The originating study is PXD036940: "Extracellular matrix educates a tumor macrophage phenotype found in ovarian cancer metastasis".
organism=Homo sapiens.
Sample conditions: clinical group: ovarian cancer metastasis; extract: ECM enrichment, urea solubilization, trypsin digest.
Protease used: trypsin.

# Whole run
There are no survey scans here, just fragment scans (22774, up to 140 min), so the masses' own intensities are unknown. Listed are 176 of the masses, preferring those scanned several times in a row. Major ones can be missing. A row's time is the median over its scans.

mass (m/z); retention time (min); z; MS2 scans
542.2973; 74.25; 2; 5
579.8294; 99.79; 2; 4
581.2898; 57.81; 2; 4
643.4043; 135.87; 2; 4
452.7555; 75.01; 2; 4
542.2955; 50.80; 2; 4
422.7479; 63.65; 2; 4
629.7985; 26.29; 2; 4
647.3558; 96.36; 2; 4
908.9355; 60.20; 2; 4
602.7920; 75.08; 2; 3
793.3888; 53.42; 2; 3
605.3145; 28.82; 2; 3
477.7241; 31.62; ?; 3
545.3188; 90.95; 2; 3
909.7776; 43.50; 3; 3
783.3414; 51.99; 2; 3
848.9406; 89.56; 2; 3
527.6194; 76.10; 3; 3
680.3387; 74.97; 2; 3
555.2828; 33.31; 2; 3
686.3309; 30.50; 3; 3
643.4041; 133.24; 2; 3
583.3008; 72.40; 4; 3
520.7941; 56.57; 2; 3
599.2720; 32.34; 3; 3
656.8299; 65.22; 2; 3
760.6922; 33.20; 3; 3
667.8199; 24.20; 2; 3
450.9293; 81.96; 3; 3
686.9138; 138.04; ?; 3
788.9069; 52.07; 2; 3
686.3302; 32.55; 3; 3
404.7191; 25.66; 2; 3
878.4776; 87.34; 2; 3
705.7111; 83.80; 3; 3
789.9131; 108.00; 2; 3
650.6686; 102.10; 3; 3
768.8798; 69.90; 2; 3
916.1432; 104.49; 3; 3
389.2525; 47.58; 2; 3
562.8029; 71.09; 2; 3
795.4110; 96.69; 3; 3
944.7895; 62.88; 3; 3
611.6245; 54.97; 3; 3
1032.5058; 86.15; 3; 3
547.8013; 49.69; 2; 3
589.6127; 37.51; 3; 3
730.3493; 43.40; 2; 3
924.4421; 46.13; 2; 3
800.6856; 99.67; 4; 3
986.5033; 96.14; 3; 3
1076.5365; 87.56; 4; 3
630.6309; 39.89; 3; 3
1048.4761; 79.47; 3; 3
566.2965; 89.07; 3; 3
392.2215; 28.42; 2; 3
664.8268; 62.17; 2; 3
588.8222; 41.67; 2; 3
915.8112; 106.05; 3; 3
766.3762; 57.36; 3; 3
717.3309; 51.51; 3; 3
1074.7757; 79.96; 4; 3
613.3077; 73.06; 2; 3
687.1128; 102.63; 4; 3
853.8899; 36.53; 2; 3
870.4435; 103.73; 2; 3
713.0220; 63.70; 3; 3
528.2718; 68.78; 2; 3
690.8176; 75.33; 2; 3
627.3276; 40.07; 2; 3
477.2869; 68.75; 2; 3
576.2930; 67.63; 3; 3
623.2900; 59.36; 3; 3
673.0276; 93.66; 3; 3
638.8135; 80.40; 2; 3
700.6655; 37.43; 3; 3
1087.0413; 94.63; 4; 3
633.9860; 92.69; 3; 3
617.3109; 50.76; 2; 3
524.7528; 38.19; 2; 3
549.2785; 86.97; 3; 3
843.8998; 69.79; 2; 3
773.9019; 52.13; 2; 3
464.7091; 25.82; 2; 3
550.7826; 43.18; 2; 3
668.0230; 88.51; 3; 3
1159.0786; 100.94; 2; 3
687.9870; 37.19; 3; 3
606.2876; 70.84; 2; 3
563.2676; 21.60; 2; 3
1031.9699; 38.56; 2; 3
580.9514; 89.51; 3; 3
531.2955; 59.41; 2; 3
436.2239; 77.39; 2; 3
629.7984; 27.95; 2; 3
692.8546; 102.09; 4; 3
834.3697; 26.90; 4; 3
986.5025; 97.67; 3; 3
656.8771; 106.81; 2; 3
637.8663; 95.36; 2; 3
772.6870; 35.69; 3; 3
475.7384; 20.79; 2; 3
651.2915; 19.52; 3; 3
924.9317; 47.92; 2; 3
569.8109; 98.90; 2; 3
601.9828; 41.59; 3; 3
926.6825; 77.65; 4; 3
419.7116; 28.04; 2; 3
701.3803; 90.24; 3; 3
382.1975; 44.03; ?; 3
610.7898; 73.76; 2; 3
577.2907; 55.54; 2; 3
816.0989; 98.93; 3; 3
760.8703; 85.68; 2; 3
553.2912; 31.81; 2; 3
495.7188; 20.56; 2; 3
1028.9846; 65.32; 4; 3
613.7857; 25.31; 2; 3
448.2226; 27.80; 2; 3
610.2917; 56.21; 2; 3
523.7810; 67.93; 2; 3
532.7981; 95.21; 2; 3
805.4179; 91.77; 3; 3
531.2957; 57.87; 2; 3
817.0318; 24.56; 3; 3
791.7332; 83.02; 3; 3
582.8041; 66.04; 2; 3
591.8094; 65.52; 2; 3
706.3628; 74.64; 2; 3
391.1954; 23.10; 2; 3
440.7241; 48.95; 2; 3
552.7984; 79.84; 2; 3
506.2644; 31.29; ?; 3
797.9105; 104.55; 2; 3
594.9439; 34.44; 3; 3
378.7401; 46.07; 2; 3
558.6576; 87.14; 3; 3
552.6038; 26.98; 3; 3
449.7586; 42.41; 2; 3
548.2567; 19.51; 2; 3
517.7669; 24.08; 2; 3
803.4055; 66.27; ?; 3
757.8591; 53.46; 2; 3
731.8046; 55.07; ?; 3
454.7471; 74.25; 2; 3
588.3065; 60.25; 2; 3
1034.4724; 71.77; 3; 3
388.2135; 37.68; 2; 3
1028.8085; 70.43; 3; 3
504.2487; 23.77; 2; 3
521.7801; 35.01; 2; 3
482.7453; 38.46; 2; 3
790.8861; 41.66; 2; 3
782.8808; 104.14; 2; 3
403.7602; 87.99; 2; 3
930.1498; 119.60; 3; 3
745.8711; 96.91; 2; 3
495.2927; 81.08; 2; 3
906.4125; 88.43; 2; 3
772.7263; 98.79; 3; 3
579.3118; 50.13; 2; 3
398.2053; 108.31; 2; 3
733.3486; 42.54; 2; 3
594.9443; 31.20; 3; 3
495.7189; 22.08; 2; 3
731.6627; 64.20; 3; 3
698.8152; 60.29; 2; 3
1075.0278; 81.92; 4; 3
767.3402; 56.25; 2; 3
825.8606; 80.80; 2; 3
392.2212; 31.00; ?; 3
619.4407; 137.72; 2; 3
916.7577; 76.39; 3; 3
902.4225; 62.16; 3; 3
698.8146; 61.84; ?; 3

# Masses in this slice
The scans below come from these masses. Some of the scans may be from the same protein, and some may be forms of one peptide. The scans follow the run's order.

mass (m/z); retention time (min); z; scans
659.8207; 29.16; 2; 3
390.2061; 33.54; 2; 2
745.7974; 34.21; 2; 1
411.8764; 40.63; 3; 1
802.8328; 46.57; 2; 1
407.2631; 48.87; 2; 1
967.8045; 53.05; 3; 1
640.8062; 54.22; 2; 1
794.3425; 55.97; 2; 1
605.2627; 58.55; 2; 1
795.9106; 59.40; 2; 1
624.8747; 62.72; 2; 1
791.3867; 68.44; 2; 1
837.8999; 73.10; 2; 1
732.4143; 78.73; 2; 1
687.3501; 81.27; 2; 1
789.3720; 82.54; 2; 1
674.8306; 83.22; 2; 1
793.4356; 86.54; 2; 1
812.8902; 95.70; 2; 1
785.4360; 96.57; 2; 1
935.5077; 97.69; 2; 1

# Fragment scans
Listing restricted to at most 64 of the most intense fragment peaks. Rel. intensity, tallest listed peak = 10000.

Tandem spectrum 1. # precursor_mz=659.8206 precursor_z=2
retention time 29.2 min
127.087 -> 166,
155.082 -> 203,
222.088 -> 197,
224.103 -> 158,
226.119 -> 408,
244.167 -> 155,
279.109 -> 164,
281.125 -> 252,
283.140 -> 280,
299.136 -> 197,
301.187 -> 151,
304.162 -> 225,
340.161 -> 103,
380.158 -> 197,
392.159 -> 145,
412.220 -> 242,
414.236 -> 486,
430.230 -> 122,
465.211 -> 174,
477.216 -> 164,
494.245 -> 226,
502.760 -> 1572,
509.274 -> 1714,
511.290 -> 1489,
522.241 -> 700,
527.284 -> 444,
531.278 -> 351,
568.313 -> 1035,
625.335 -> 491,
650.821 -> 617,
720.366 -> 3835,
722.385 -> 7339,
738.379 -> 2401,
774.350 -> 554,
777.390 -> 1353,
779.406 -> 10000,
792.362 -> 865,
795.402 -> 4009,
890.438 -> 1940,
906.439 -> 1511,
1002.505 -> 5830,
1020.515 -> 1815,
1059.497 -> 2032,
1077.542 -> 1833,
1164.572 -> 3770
Peak assignments:
m/z 244.167: y2
m/z 301.187: y3
m/z 414.236: y4
m/z 511.290: y5
m/z 568.313: y6
m/z 625.335: y7
m/z 738.379: y8
m/z 795.402: y9
m/z 1020.515: y11
m/z 1077.542: y12
m/z 1164.572: y13
m/z 155.082: b2
m/z 299.136: b4
m/z 906.439: y10-NH3
m/z 224.103: b3-H2O
m/z 281.125: b4-H2O
m/z 127.087: a2
m/z 650.821: prec-H2O^2
m/z 283.140: int. GPQ
m/z 340.161: int. GPQG
Plausible peptides:
  GPSGPQGP[Oxidation]GGPP[Oxidation]GPK	low
  GPSGP[Oxidation]QGPGGPP[Oxidation]GPK	very low
The doubt is over which residue is modified.
Source protein: Collagen alpha-1(I) chain (COL1A1, P02452), if the peptide is right

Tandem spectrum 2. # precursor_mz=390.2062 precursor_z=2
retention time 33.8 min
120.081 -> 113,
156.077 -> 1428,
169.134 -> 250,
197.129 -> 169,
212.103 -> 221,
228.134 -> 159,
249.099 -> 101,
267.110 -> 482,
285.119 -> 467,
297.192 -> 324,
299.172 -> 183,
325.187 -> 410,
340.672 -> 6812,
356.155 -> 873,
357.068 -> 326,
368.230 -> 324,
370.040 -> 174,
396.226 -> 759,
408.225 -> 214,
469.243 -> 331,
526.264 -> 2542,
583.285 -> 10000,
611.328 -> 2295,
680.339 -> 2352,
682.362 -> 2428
Peak assignments:
m/z 156.077: y1
m/z 285.119: y2
m/z 356.155: y3
m/z 469.243: y4
m/z 526.264: y5
m/z 583.285: y6
m/z 680.339: y7
m/z 340.672: y7^2
m/z 197.129: b2
m/z 267.110: y2-H2O
m/z 169.134: a2
m/z 212.103: int. PGG
m/z 228.134: int. GGL
m/z 299.172: int. GGLA
m/z 325.187: int. PGGL
m/z 396.226: int. PGGLA
Plausible peptides:
  VPGGLAEH	high
Source protein: Decorin (DCN, P07585)

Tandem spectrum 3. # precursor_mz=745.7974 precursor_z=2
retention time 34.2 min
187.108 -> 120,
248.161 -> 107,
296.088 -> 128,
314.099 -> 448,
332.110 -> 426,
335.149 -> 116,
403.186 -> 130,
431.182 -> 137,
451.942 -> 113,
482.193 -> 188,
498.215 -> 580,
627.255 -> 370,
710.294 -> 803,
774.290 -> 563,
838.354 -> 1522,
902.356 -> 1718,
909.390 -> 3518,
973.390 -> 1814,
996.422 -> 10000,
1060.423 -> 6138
Peak assignments:
m/z 335.149: y2
m/z 498.215: y3
m/z 627.255: y4
m/z 774.290: y5
m/z 902.356: y6
m/z 973.390: y7
m/z 1060.423: y8
m/z 332.110: b3
m/z 431.182: b4
m/z 710.294: y5-CH4SO
m/z 838.354: y6-CH4SO
m/z 909.390: y7-CH4SO
m/z 996.422: y8-CH4SO
m/z 314.099: b3-H2O
m/z 403.186: a4
m/z 187.108: int. VS
Plausible peptides:
  ESDVSAQM[Oxidation]EYC[Carbamidomethyl]R	high
Source protein: Fibrinogen beta chain (FGB, P02675)

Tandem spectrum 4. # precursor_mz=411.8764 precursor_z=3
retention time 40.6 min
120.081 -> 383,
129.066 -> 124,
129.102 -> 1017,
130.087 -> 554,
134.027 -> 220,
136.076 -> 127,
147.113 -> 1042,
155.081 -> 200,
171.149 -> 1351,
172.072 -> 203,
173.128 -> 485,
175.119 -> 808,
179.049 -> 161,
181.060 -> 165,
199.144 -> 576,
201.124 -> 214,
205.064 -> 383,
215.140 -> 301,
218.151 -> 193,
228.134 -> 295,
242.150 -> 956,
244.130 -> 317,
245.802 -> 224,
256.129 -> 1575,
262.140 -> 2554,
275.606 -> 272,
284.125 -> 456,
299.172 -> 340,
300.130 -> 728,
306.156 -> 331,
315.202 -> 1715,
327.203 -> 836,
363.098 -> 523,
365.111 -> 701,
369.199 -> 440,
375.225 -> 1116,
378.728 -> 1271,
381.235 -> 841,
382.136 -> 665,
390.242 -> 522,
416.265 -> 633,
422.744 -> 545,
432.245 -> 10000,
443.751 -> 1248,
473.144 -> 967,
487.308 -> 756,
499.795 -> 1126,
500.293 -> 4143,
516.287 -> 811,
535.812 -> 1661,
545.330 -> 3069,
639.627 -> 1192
Peak assignments:
m/z 147.113: y1
m/z 262.140: y2
m/z 375.225: y3
m/z 432.245: y4
m/z 545.330: y5
m/z 199.144: b2
m/z 327.203: b3
m/z 129.102: y1-H2O
m/z 130.087: y1-NH3
m/z 244.130: y2-H2O
m/z 171.149: a2
m/z 228.134: int. VQ
m/z 363.098: int. C[Carbamidomethyl]SD
Plausible peptides:
  VVQC[Carbamidomethyl]SDLGLDK	high
Source protein: Decorin (DCN, P07585)

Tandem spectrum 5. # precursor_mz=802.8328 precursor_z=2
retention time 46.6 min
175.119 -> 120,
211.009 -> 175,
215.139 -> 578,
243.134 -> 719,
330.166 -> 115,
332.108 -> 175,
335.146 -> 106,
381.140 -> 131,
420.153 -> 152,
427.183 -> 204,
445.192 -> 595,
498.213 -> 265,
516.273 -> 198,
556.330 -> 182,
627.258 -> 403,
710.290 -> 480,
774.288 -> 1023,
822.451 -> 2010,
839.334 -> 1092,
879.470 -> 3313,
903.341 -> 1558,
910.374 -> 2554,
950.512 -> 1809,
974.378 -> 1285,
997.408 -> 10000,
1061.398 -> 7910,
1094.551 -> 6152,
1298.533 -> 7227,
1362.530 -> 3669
Relative to scan 3, the neutral mass is about 114.07 Da heavier. Shared peaks include scan 3's y2, y3, y4 and y5.
Peak assignments:
m/z 175.119: y1
m/z 335.146: y2
m/z 498.213: y3
m/z 627.258: y4
m/z 774.288: y5
m/z 903.341: y6
m/z 974.378: y7
m/z 1061.398: y8
m/z 1362.530: y11
m/z 243.134: b2
m/z 330.166: b3
m/z 445.192: b4
m/z 710.290: y5-CH4SO
m/z 839.334: y6-CH4SO
m/z 910.374: y7-CH4SO
m/z 997.408: y8-CH4SO
m/z 1298.533: y11-CH4SO
m/z 427.183: b4-H2O
m/z 215.139: a2
m/z 332.108: int. ESD
Plausible peptides:
  LESDVSAQ[Deamidated]M[Oxidation]EYC[Carbamidomethyl]R	high
Source protein: Fibrinogen beta chain (FGB, P02675)

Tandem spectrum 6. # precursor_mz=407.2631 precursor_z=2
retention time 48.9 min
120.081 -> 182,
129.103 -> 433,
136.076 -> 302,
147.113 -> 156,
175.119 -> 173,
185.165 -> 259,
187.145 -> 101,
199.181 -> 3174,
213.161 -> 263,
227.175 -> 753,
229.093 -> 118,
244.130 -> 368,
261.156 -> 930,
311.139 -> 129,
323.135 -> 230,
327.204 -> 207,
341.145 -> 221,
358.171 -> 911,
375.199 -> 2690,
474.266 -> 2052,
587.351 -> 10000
Peak assignments:
m/z 147.113: y1
m/z 261.156: y2
m/z 375.199: y3
m/z 474.266: y4
m/z 587.351: y5
m/z 227.175: b2
m/z 129.103: y1-H2O
m/z 244.130: y2-NH3
m/z 358.171: y3-NH3
m/z 199.181: a2
m/z 185.165: int. LV-CO
m/z 213.161: int. LV
m/z 229.093: int. NN
m/z 327.204: int. LVN
Plausible peptides:
  LILVNNK	high
Source protein: Decorin (DCN, P07585)

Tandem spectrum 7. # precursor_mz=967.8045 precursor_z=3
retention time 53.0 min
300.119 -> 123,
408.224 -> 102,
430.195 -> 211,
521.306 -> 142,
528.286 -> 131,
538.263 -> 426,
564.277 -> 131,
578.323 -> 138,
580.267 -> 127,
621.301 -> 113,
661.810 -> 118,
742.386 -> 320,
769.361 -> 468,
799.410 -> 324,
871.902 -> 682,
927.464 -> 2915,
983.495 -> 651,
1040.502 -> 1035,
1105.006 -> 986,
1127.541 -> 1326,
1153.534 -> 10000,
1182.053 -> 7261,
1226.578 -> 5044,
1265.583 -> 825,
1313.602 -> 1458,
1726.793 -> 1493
Peak assignments:
m/z 742.386: y8
m/z 799.410: y9
m/z 983.495: y11
m/z 1040.502: y12
m/z 1127.541: y13
m/z 564.277: y13^2
m/z 1313.602: y15
m/z 1726.793: y19
m/z 1105.006: y25^2
m/z 1153.534: y26^2
m/z 1182.053: y27^2
m/z 408.224: b5-H2O
m/z 521.306: b6-H2O
m/z 578.323: b7-H2O
m/z 430.195: int. DKGE
Plausible peptides:
  GLTGPIGPP[Oxidation]GP[Oxidation]AGAP[Oxidation]GDKGESGPSGP[Oxidation]AGPTGAR	very low
  GLTGPIGPP[Oxidation]GP[Oxidation]AGAP[Oxidation]GDKGESGPSGPAGP[Oxidation]TGAR	very low
The doubt is over which residue is modified.
Source protein: Collagen alpha-1(I) chain (COL1A1, P02452), if the peptide is right

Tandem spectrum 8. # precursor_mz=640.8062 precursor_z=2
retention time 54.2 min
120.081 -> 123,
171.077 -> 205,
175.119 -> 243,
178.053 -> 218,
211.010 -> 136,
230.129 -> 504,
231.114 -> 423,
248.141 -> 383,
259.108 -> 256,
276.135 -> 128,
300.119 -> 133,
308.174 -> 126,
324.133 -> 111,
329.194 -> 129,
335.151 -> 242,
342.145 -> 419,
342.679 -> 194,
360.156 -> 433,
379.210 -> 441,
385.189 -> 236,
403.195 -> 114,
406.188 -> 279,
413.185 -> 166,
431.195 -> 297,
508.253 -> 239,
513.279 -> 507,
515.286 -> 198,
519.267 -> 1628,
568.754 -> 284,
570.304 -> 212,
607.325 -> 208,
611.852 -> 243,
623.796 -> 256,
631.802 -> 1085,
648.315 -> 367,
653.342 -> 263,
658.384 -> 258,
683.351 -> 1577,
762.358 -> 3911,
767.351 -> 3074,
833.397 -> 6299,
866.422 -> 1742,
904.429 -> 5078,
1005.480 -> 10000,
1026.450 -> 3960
Peak assignments:
m/z 175.119: y1
m/z 335.151: y2
m/z 406.188: y3
m/z 519.267: y4
m/z 648.315: y5
m/z 762.358: y6
m/z 833.397: y7
m/z 904.429: y8
m/z 1005.480: y9
m/z 276.135: b2
m/z 259.108: b2-NH3
m/z 360.156: b3-NH3
m/z 431.195: b4-NH3
m/z 248.141: a2
m/z 631.802: prec-H2O^2
m/z 120.081: imm F
Plausible peptides:
  QFTAANELAC[Carbamidomethyl]R	high
Source protein: Perilipin-1 (PLIN1, O60240)

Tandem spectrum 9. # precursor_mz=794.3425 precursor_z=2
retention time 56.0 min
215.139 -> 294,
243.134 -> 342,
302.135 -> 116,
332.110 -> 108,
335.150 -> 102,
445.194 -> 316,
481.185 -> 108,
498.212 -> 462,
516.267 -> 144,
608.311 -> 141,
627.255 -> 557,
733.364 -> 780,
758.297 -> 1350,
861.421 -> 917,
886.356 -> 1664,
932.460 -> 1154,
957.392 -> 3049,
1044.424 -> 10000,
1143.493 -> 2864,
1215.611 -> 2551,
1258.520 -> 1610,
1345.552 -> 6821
Relative to scan 5, this peptide measures about 16.98 Da lighter. Shared peaks include that scan's b2, b4, y2, y3 and y4. Moved by the same mass: that scan's y6 to 886.356, y7 to 957.392, y8 to 1044.424, y11 to 1345.552.
Peak assignments:
m/z 335.150: y2
m/z 498.212: y3
m/z 627.255: y4
m/z 758.297: y5
m/z 886.356: y6
m/z 957.392: y7
m/z 1044.424: y8
m/z 1143.493: y9
m/z 1258.520: y10
m/z 1345.552: y11
m/z 243.134: b2
m/z 445.194: b4
m/z 481.185: y3-NH3
m/z 215.139: a2
m/z 302.135: int. SDV
m/z 332.110: int. ESD
Plausible peptides:
  LESDVSAQMEYC[Carbamidomethyl]R	high
Source protein: Fibrinogen beta chain (FGB, P02675)

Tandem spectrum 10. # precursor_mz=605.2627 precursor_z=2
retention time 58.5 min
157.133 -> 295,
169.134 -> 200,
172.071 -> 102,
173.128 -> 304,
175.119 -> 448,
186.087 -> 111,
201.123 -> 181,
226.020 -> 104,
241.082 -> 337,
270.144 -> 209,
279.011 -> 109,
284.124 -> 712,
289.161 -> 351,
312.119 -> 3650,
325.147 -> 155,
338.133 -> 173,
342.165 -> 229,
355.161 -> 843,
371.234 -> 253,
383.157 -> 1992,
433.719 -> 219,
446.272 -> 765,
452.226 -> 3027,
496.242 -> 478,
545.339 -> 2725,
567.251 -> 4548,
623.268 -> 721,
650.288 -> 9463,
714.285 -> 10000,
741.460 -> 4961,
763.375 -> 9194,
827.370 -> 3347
Peak assignments:
m/z 175.119: y1
m/z 289.161: y2
m/z 452.226: y3
m/z 567.251: y4
m/z 714.285: y5
m/z 827.370: y6
m/z 241.082: b2
m/z 312.119: b3
m/z 383.157: b4
m/z 496.242: b5
m/z 650.288: y5-CH4SO
m/z 763.375: y6-CH4SO
m/z 284.124: a3
m/z 355.161: a4
Plausible peptides:
  [Gln->pyro-Glu]-QEAAIM[Oxidation]DYNR	high
Source protein: Laminin subunit gamma-1 (LAMC1, P11047)

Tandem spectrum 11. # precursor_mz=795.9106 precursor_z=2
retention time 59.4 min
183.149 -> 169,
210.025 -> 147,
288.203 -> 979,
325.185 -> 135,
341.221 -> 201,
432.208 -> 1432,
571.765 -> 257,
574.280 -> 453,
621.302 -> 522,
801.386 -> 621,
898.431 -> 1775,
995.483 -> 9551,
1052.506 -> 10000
Peak assignments:
m/z 432.208: y4
m/z 898.431: y10
m/z 995.483: y11
m/z 1052.506: y12
m/z 574.280: y13-H2O^2
m/z 325.185: int. GPIG
Plausible peptides:
  GLTGPIGPP[Oxidation]GPAGAP[Oxidation]GDK	very low
  GLTGPIGPPGP[Oxidation]AGAP[Oxidation]GDK	very low
The doubt is over which residue is modified.
Source protein: Collagen alpha-1(I) chain (COL1A1, P02452), if the peptide is right

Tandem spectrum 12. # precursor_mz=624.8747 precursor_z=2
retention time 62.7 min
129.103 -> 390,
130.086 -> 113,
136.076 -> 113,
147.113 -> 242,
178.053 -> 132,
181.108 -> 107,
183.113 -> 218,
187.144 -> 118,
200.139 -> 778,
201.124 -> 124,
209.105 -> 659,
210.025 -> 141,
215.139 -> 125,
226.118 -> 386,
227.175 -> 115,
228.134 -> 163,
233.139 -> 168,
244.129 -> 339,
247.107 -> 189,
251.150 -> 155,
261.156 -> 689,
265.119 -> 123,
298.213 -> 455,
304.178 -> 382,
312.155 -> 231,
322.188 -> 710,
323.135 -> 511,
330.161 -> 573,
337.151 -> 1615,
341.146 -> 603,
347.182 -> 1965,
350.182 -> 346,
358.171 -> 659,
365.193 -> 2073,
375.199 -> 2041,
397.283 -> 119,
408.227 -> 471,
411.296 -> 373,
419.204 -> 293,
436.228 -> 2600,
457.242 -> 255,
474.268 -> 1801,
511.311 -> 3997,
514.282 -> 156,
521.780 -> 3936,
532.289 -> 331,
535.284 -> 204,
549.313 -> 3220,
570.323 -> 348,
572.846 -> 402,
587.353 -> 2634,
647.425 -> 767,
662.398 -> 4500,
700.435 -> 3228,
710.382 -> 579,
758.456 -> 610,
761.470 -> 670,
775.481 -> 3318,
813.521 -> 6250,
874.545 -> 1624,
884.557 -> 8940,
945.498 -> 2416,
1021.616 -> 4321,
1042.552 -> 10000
Against scan 6, this peptide measures about 435.22 Da heavier. The peaks in common include scan 6's y1, y2, y3, y4 and y5. Moved by the same mass: that scan's b2 to 662.398 (b6 here).
Peak assignments:
m/z 147.113: y1
m/z 261.156: y2
m/z 375.199: y3
m/z 474.268: y4
m/z 587.353: y5
m/z 700.435: y6
m/z 813.521: y7
m/z 884.557: y8
m/z 1021.616: y9
m/z 511.311: y9^2
m/z 228.134: b2
m/z 365.193: b3
m/z 436.228: b4
m/z 549.313: b5
m/z 662.398: b6
m/z 775.481: b7
m/z 874.545: b8
m/z 129.103: y1-H2O
m/z 130.086: y1-NH3
m/z 244.129: y2-NH3
m/z 358.171: y3-NH3
m/z 457.242: y4-NH3
m/z 570.323: y5-NH3
m/z 347.182: b3-H2O
m/z 419.204: b4-NH3
m/z 532.289: b5-NH3
m/z 758.456: b7-NH3
m/z 200.139: a2
m/z 181.108: int. HA-CO
m/z 209.105: int. HA
m/z 227.175: int. LI
m/z 251.150: int. LH
m/z 298.213: int. ALI
m/z 322.188: int. LHA
m/z 411.296: int. ALIL
Plausible peptides:
  NLHALILVNNK	high
Source protein: Decorin (DCN, P07585)

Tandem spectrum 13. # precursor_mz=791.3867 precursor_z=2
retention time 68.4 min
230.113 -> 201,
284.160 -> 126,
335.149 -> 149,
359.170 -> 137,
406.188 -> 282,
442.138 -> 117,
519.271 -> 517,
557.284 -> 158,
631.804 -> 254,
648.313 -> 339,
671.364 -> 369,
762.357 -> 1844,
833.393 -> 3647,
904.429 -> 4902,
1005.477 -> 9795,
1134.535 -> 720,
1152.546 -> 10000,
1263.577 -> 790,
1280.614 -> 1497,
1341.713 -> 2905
Compared with scan 8, the neutral mass is about 301.16 Da heavier. The peaks in common include that scan's y2, y3, y4, y5, y6, y7, y8 and y9.
Peak assignments:
m/z 335.149: y2
m/z 406.188: y3
m/z 519.271: y4
m/z 648.313: y5
m/z 762.357: y6
m/z 833.393: y7
m/z 904.429: y8
m/z 1005.477: y9
m/z 1152.546: y10
m/z 1280.614: y11
m/z 1134.535: y10-H2O
m/z 1263.577: y11-NH3
m/z 631.804: y11-H2O^2
m/z 284.160: b3-H2O
m/z 230.113: int. TQ
Plausible peptides:
  LSTQFTAANELAC[Carbamidomethyl]R	high
Source protein: Perilipin-1 (PLIN1, O60240)

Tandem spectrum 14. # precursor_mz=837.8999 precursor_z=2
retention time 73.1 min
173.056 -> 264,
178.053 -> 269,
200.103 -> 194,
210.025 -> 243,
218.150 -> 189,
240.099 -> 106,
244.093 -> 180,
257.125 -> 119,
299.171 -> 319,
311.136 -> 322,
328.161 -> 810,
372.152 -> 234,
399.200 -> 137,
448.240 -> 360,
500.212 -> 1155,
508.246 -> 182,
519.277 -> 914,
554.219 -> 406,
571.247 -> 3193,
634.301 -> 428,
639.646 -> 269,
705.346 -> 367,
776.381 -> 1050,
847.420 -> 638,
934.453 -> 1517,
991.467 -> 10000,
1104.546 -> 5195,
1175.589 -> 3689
Peak assignments:
m/z 218.150: y2
m/z 448.240: y4
m/z 519.277: y5
m/z 634.301: y6
m/z 705.346: y7
m/z 776.381: y8
m/z 847.420: y9
m/z 934.453: y10
m/z 991.467: y11
m/z 1104.546: y12
m/z 1175.589: y13
m/z 173.056: b1
m/z 244.093: b2
m/z 372.152: b3
m/z 500.212: b4
m/z 571.247: b5
m/z 554.219: b5-NH3
m/z 200.103: int. AQ
m/z 257.125: int. QQ
m/z 328.161: int. AQQ
m/z 399.200: int. AQQA
Plausible peptides:
  [Carbamyl]-EAQQALGSAAADATEAK	fairly high
Source protein: Laminin subunit gamma-1 (LAMC1, P11047)

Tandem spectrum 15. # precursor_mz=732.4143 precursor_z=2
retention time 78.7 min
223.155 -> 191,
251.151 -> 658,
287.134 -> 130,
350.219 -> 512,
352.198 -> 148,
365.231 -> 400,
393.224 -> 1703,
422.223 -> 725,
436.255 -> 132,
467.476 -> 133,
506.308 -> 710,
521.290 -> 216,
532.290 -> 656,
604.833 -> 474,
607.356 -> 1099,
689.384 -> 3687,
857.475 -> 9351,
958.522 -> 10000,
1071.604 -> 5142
Peak assignments:
m/z 422.223: y4
m/z 521.290: y5
m/z 689.384: y7
m/z 857.475: y9
m/z 958.522: y10
m/z 1071.604: y11
m/z 604.833: y12^2
m/z 393.224: b3
m/z 506.308: b4
m/z 607.356: b5
m/z 365.231: a3
m/z 223.155: int. LH-CO
m/z 251.151: int. LH
m/z 352.198: int. HLT
m/z 436.255: int. PAPAV
Plausible peptides:
  [Carbamyl]-VLHLTPAPAVSSTK	medium
Source protein: Perilipin-1 (PLIN1, O60240), if the peptide is right

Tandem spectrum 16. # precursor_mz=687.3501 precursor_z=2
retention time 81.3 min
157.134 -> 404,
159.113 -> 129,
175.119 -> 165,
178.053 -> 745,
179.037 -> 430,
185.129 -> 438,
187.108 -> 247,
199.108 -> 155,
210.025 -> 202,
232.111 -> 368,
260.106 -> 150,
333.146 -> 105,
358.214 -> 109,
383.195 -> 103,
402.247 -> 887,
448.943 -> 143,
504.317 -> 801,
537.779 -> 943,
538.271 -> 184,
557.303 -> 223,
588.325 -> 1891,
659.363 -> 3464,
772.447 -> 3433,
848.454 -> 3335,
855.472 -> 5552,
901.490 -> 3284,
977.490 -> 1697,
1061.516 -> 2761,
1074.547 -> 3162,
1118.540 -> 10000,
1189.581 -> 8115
Peak assignments:
m/z 175.119: y1
m/z 402.247: y4
m/z 588.325: y5
m/z 659.363: y6
m/z 772.447: y7
m/z 901.490: y8
m/z 1061.516: y9
m/z 1118.540: y10
m/z 1189.581: y11
m/z 185.129: b2
m/z 157.134: a2
Plausible peptides:
  ALAGC[Carbamidomethyl]ELAWGVAR	high
Source protein: Perilipin-1 (PLIN1, O60240)

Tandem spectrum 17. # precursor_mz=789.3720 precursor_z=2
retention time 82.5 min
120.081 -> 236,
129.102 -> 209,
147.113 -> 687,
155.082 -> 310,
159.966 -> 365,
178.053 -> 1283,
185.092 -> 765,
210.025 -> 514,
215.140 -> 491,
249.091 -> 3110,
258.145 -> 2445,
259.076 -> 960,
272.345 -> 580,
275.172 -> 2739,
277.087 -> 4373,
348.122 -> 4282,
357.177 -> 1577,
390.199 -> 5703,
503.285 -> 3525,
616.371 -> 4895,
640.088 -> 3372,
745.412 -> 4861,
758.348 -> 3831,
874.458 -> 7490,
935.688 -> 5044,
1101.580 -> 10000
Peak assignments:
m/z 147.113: y1
m/z 275.172: y2
m/z 390.199: y3
m/z 503.285: y4
m/z 616.371: y5
m/z 745.412: y6
m/z 874.458: y7
m/z 1101.580: y9
m/z 277.087: b2
m/z 348.122: b3
m/z 129.102: y1-H2O
m/z 258.145: y2-NH3
m/z 259.076: b2-H2O
m/z 249.091: a2
m/z 357.177: int. ENL
Plausible peptides:
  M[Oxidation]EAENLEQ[Deamidated]LIDQK	high
Source protein: Laminin subunit gamma-1 (LAMC1, P11047)

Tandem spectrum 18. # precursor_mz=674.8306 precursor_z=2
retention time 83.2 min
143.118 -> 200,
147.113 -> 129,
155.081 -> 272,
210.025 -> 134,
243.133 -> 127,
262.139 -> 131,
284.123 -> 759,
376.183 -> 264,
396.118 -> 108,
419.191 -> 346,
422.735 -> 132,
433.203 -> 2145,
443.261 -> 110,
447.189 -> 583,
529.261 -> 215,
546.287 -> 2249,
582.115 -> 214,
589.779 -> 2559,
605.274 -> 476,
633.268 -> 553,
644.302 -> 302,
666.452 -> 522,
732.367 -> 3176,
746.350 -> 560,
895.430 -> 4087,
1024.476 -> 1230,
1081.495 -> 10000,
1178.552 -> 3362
Peak assignments:
m/z 147.113: y1
m/z 262.139: y2
m/z 376.183: y3
m/z 433.203: y4
m/z 546.287: y5
m/z 732.367: y6
m/z 895.430: y7
m/z 1024.476: y8
m/z 1081.495: y9
m/z 1178.552: y10
m/z 589.779: y10^2
m/z 529.261: y5-NH3
m/z 143.118: a2
m/z 155.081: int. PG
m/z 284.123: int. PGE
m/z 447.189: int. PGEY
m/z 633.268: int. PGEYW
m/z 746.350: int. PGEYWL
Plausible peptides:
  GLPGEYWLGNDK	high
Source protein: Fibrinogen beta chain (FGB, P02675)

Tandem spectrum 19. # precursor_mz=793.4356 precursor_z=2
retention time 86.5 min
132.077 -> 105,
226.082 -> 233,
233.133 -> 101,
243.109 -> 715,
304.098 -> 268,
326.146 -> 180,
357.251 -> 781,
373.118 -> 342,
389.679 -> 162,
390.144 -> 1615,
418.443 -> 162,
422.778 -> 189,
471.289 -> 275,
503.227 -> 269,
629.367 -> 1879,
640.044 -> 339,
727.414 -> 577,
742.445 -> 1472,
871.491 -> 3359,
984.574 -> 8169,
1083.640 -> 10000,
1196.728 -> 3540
Peak assignments:
m/z 357.251: y3
m/z 471.289: y4
m/z 629.367: y6
m/z 742.445: y7
m/z 871.491: y8
m/z 984.574: y9
m/z 1083.640: y10
m/z 1196.728: y11
m/z 243.109: b2
m/z 390.144: b3
m/z 503.227: b4
m/z 727.414: y13-H2O^2
m/z 226.082: b2-NH3
m/z 326.146: b3-CH4SO
m/z 373.118: b3-NH3
Plausible peptides:
  NQM[Oxidation]IVIELGTNPLK	high
Source protein: Decorin (DCN, P07585)

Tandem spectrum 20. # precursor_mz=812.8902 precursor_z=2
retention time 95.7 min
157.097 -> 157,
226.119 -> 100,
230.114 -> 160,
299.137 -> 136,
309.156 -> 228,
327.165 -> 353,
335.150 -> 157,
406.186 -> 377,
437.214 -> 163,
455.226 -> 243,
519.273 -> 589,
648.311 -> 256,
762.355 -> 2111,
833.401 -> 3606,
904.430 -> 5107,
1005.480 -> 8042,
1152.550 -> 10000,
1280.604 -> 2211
Relative to scan 13, this peptide measures about 43.01 Da heavier. Shared peaks include scan 13's y4, y5, y6, y7, y8, y9, y10 and y11.
Peak assignments:
m/z 335.150: y2
m/z 406.186: y3
m/z 519.273: y4
m/z 648.311: y5
m/z 762.355: y6
m/z 833.401: y7
m/z 904.430: y8
m/z 1005.480: y9
m/z 1152.550: y10
m/z 1280.604: y11
m/z 157.097: b1
m/z 226.119: b2-H2O
m/z 327.165: b3-H2O
m/z 455.226: b4-H2O
m/z 230.114: int. TQ
Plausible peptides:
  [Carbamyl]-LSTQFTAANELAC[Carbamidomethyl]R	fairly high
Source protein: Perilipin-1 (PLIN1, O60240)

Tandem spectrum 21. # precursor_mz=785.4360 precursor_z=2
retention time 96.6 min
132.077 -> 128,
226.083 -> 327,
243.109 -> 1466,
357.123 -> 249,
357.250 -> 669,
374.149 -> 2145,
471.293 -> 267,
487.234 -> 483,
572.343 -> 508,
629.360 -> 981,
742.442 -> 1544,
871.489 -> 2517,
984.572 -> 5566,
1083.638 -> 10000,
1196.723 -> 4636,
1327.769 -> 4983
Against scan 19, the neutral mass is about 16.00 Da lighter. Recurring here: scan 19's y3, y4, y6, y7, y8, y9, y10 and y11. Moved by the same mass: scan 19's b3 to 374.149, b4 to 487.234.
Peak assignments:
m/z 357.250: y3
m/z 471.293: y4
m/z 572.343: y5
m/z 629.360: y6
m/z 742.442: y7
m/z 871.489: y8
m/z 984.572: y9
m/z 1083.638: y10
m/z 1196.723: y11
m/z 1327.769: y12
m/z 243.109: b2
m/z 374.149: b3
m/z 487.234: b4
m/z 226.083: b2-NH3
m/z 357.123: b3-NH3
Plausible peptides:
  NQMIVIELGTNPLK	high
Source protein: Decorin (DCN, P07585)

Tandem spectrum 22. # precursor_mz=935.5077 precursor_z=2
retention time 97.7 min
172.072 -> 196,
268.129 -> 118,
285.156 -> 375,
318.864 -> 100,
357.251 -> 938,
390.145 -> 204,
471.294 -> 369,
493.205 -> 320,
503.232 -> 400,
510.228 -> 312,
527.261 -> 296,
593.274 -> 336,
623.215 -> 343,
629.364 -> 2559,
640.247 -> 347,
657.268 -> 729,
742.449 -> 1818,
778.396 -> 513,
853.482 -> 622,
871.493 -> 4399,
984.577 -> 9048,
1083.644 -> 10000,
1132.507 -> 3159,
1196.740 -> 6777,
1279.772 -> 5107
Compared with scan 19, this peptide measures about 284.14 Da heavier. The peaks in common include scan 19's y3, y4, y6, y7, y8, y9, y10 and y11. Moved by the same mass: that scan's b2 to 527.261 (b5 here).
Peak assignments:
m/z 357.251: y3
m/z 471.294: y4
m/z 629.364: y6
m/z 742.449: y7
m/z 871.493: y8
m/z 984.577: y9
m/z 1083.644: y10
m/z 1196.740: y11
m/z 172.072: b2
m/z 285.156: b3
m/z 527.261: b5
m/z 853.482: y8-H2O
m/z 1279.772: y12-CH4SO
m/z 268.129: b3-NH3
m/z 510.228: b5-NH3
m/z 657.268: b6-NH3
m/z 390.145: int. NQM[Oxidation]
m/z 503.232: int. LNQM[Oxidation]
Plausible peptides:
  NGLNQM[Oxidation]IVIELGTNPLK	high
Source protein: Decorin (DCN, P07585)

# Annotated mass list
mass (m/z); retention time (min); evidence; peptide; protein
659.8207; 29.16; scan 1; GPSGPQGP[Oxidation]GGPP[Oxidation]GPK (uncertain); COL1A1, if the peptide is right
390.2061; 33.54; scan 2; VPGGLAEH; DCN
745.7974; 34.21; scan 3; ESDVSAQM[Oxidation]EYC[Carbamidomethyl]R; FGB
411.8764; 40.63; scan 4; VVQC[Carbamidomethyl]SDLGLDK; DCN
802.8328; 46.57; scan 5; LESDVSAQ[Deamidated]M[Oxidation]EYC[Carbamidomethyl]R; FGB
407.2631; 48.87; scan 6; LILVNNK; DCN
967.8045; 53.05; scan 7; GLTGPIGPP[Oxidation]GP[Oxidation]AGAP[Oxidation]GDKGESGPSGP[Oxidation]AGPTGAR (only a guess); COL1A1, if the peptide is right
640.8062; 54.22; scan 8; QFTAANELAC[Carbamidomethyl]R; PLIN1
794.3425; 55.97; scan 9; LESDVSAQMEYC[Carbamidomethyl]R; FGB
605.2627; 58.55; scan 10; [Gln->pyro-Glu]-QEAAIM[Oxidation]DYNR; LAMC1
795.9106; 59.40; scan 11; GLTGPIGPP[Oxidation]GPAGAP[Oxidation]GDK (only a guess); COL1A1, if the peptide is right
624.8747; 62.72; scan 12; NLHALILVNNK; DCN
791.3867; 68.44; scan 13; LSTQFTAANELAC[Carbamidomethyl]R; PLIN1
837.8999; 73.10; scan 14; [Carbamyl]-EAQQALGSAAADATEAK; LAMC1
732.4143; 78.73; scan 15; [Carbamyl]-VLHLTPAPAVSSTK (uncertain); PLIN1, if the peptide is right
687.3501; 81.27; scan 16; ALAGC[Carbamidomethyl]ELAWGVAR; PLIN1
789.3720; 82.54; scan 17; M[Oxidation]EAENLEQ[Deamidated]LIDQK; LAMC1
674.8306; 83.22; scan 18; GLPGEYWLGNDK; FGB
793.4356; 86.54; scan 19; NQM[Oxidation]IVIELGTNPLK; DCN
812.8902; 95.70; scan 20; [Carbamyl]-LSTQFTAANELAC[Carbamidomethyl]R; PLIN1
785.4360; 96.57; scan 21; NQMIVIELGTNPLK; DCN
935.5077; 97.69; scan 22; NGLNQM[Oxidation]IVIELGTNPLK; DCN

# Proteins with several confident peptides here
- Scans 2, 4, 6, 12, 19, 21 and 22: 6 peptides of Decorin (DCN, P07585). These scans cover residues 64-74, 106-116, 171-187 and 284-291 of its 359 residues.
- Scans 3, 5, 9 and 18: 3 peptides of Fibrinogen beta chain (FGB, P02675). These scans cover residues 212-224 and 317-328 of its 491 residues.
- Scans 8, 13, 16 and 20: 3 peptides of Perilipin-1 (PLIN1, O60240). These scans cover residues 80-93 and 146-158 of its 522 residues. Scan 15 may belong here too.
- Scans 10, 14 and 17: 3 peptides of Laminin subunit gamma-1 (LAMC1, P11047). These scans cover residues 1291-1303, 1407-1423 and 1568-1577 of its 1609 residues.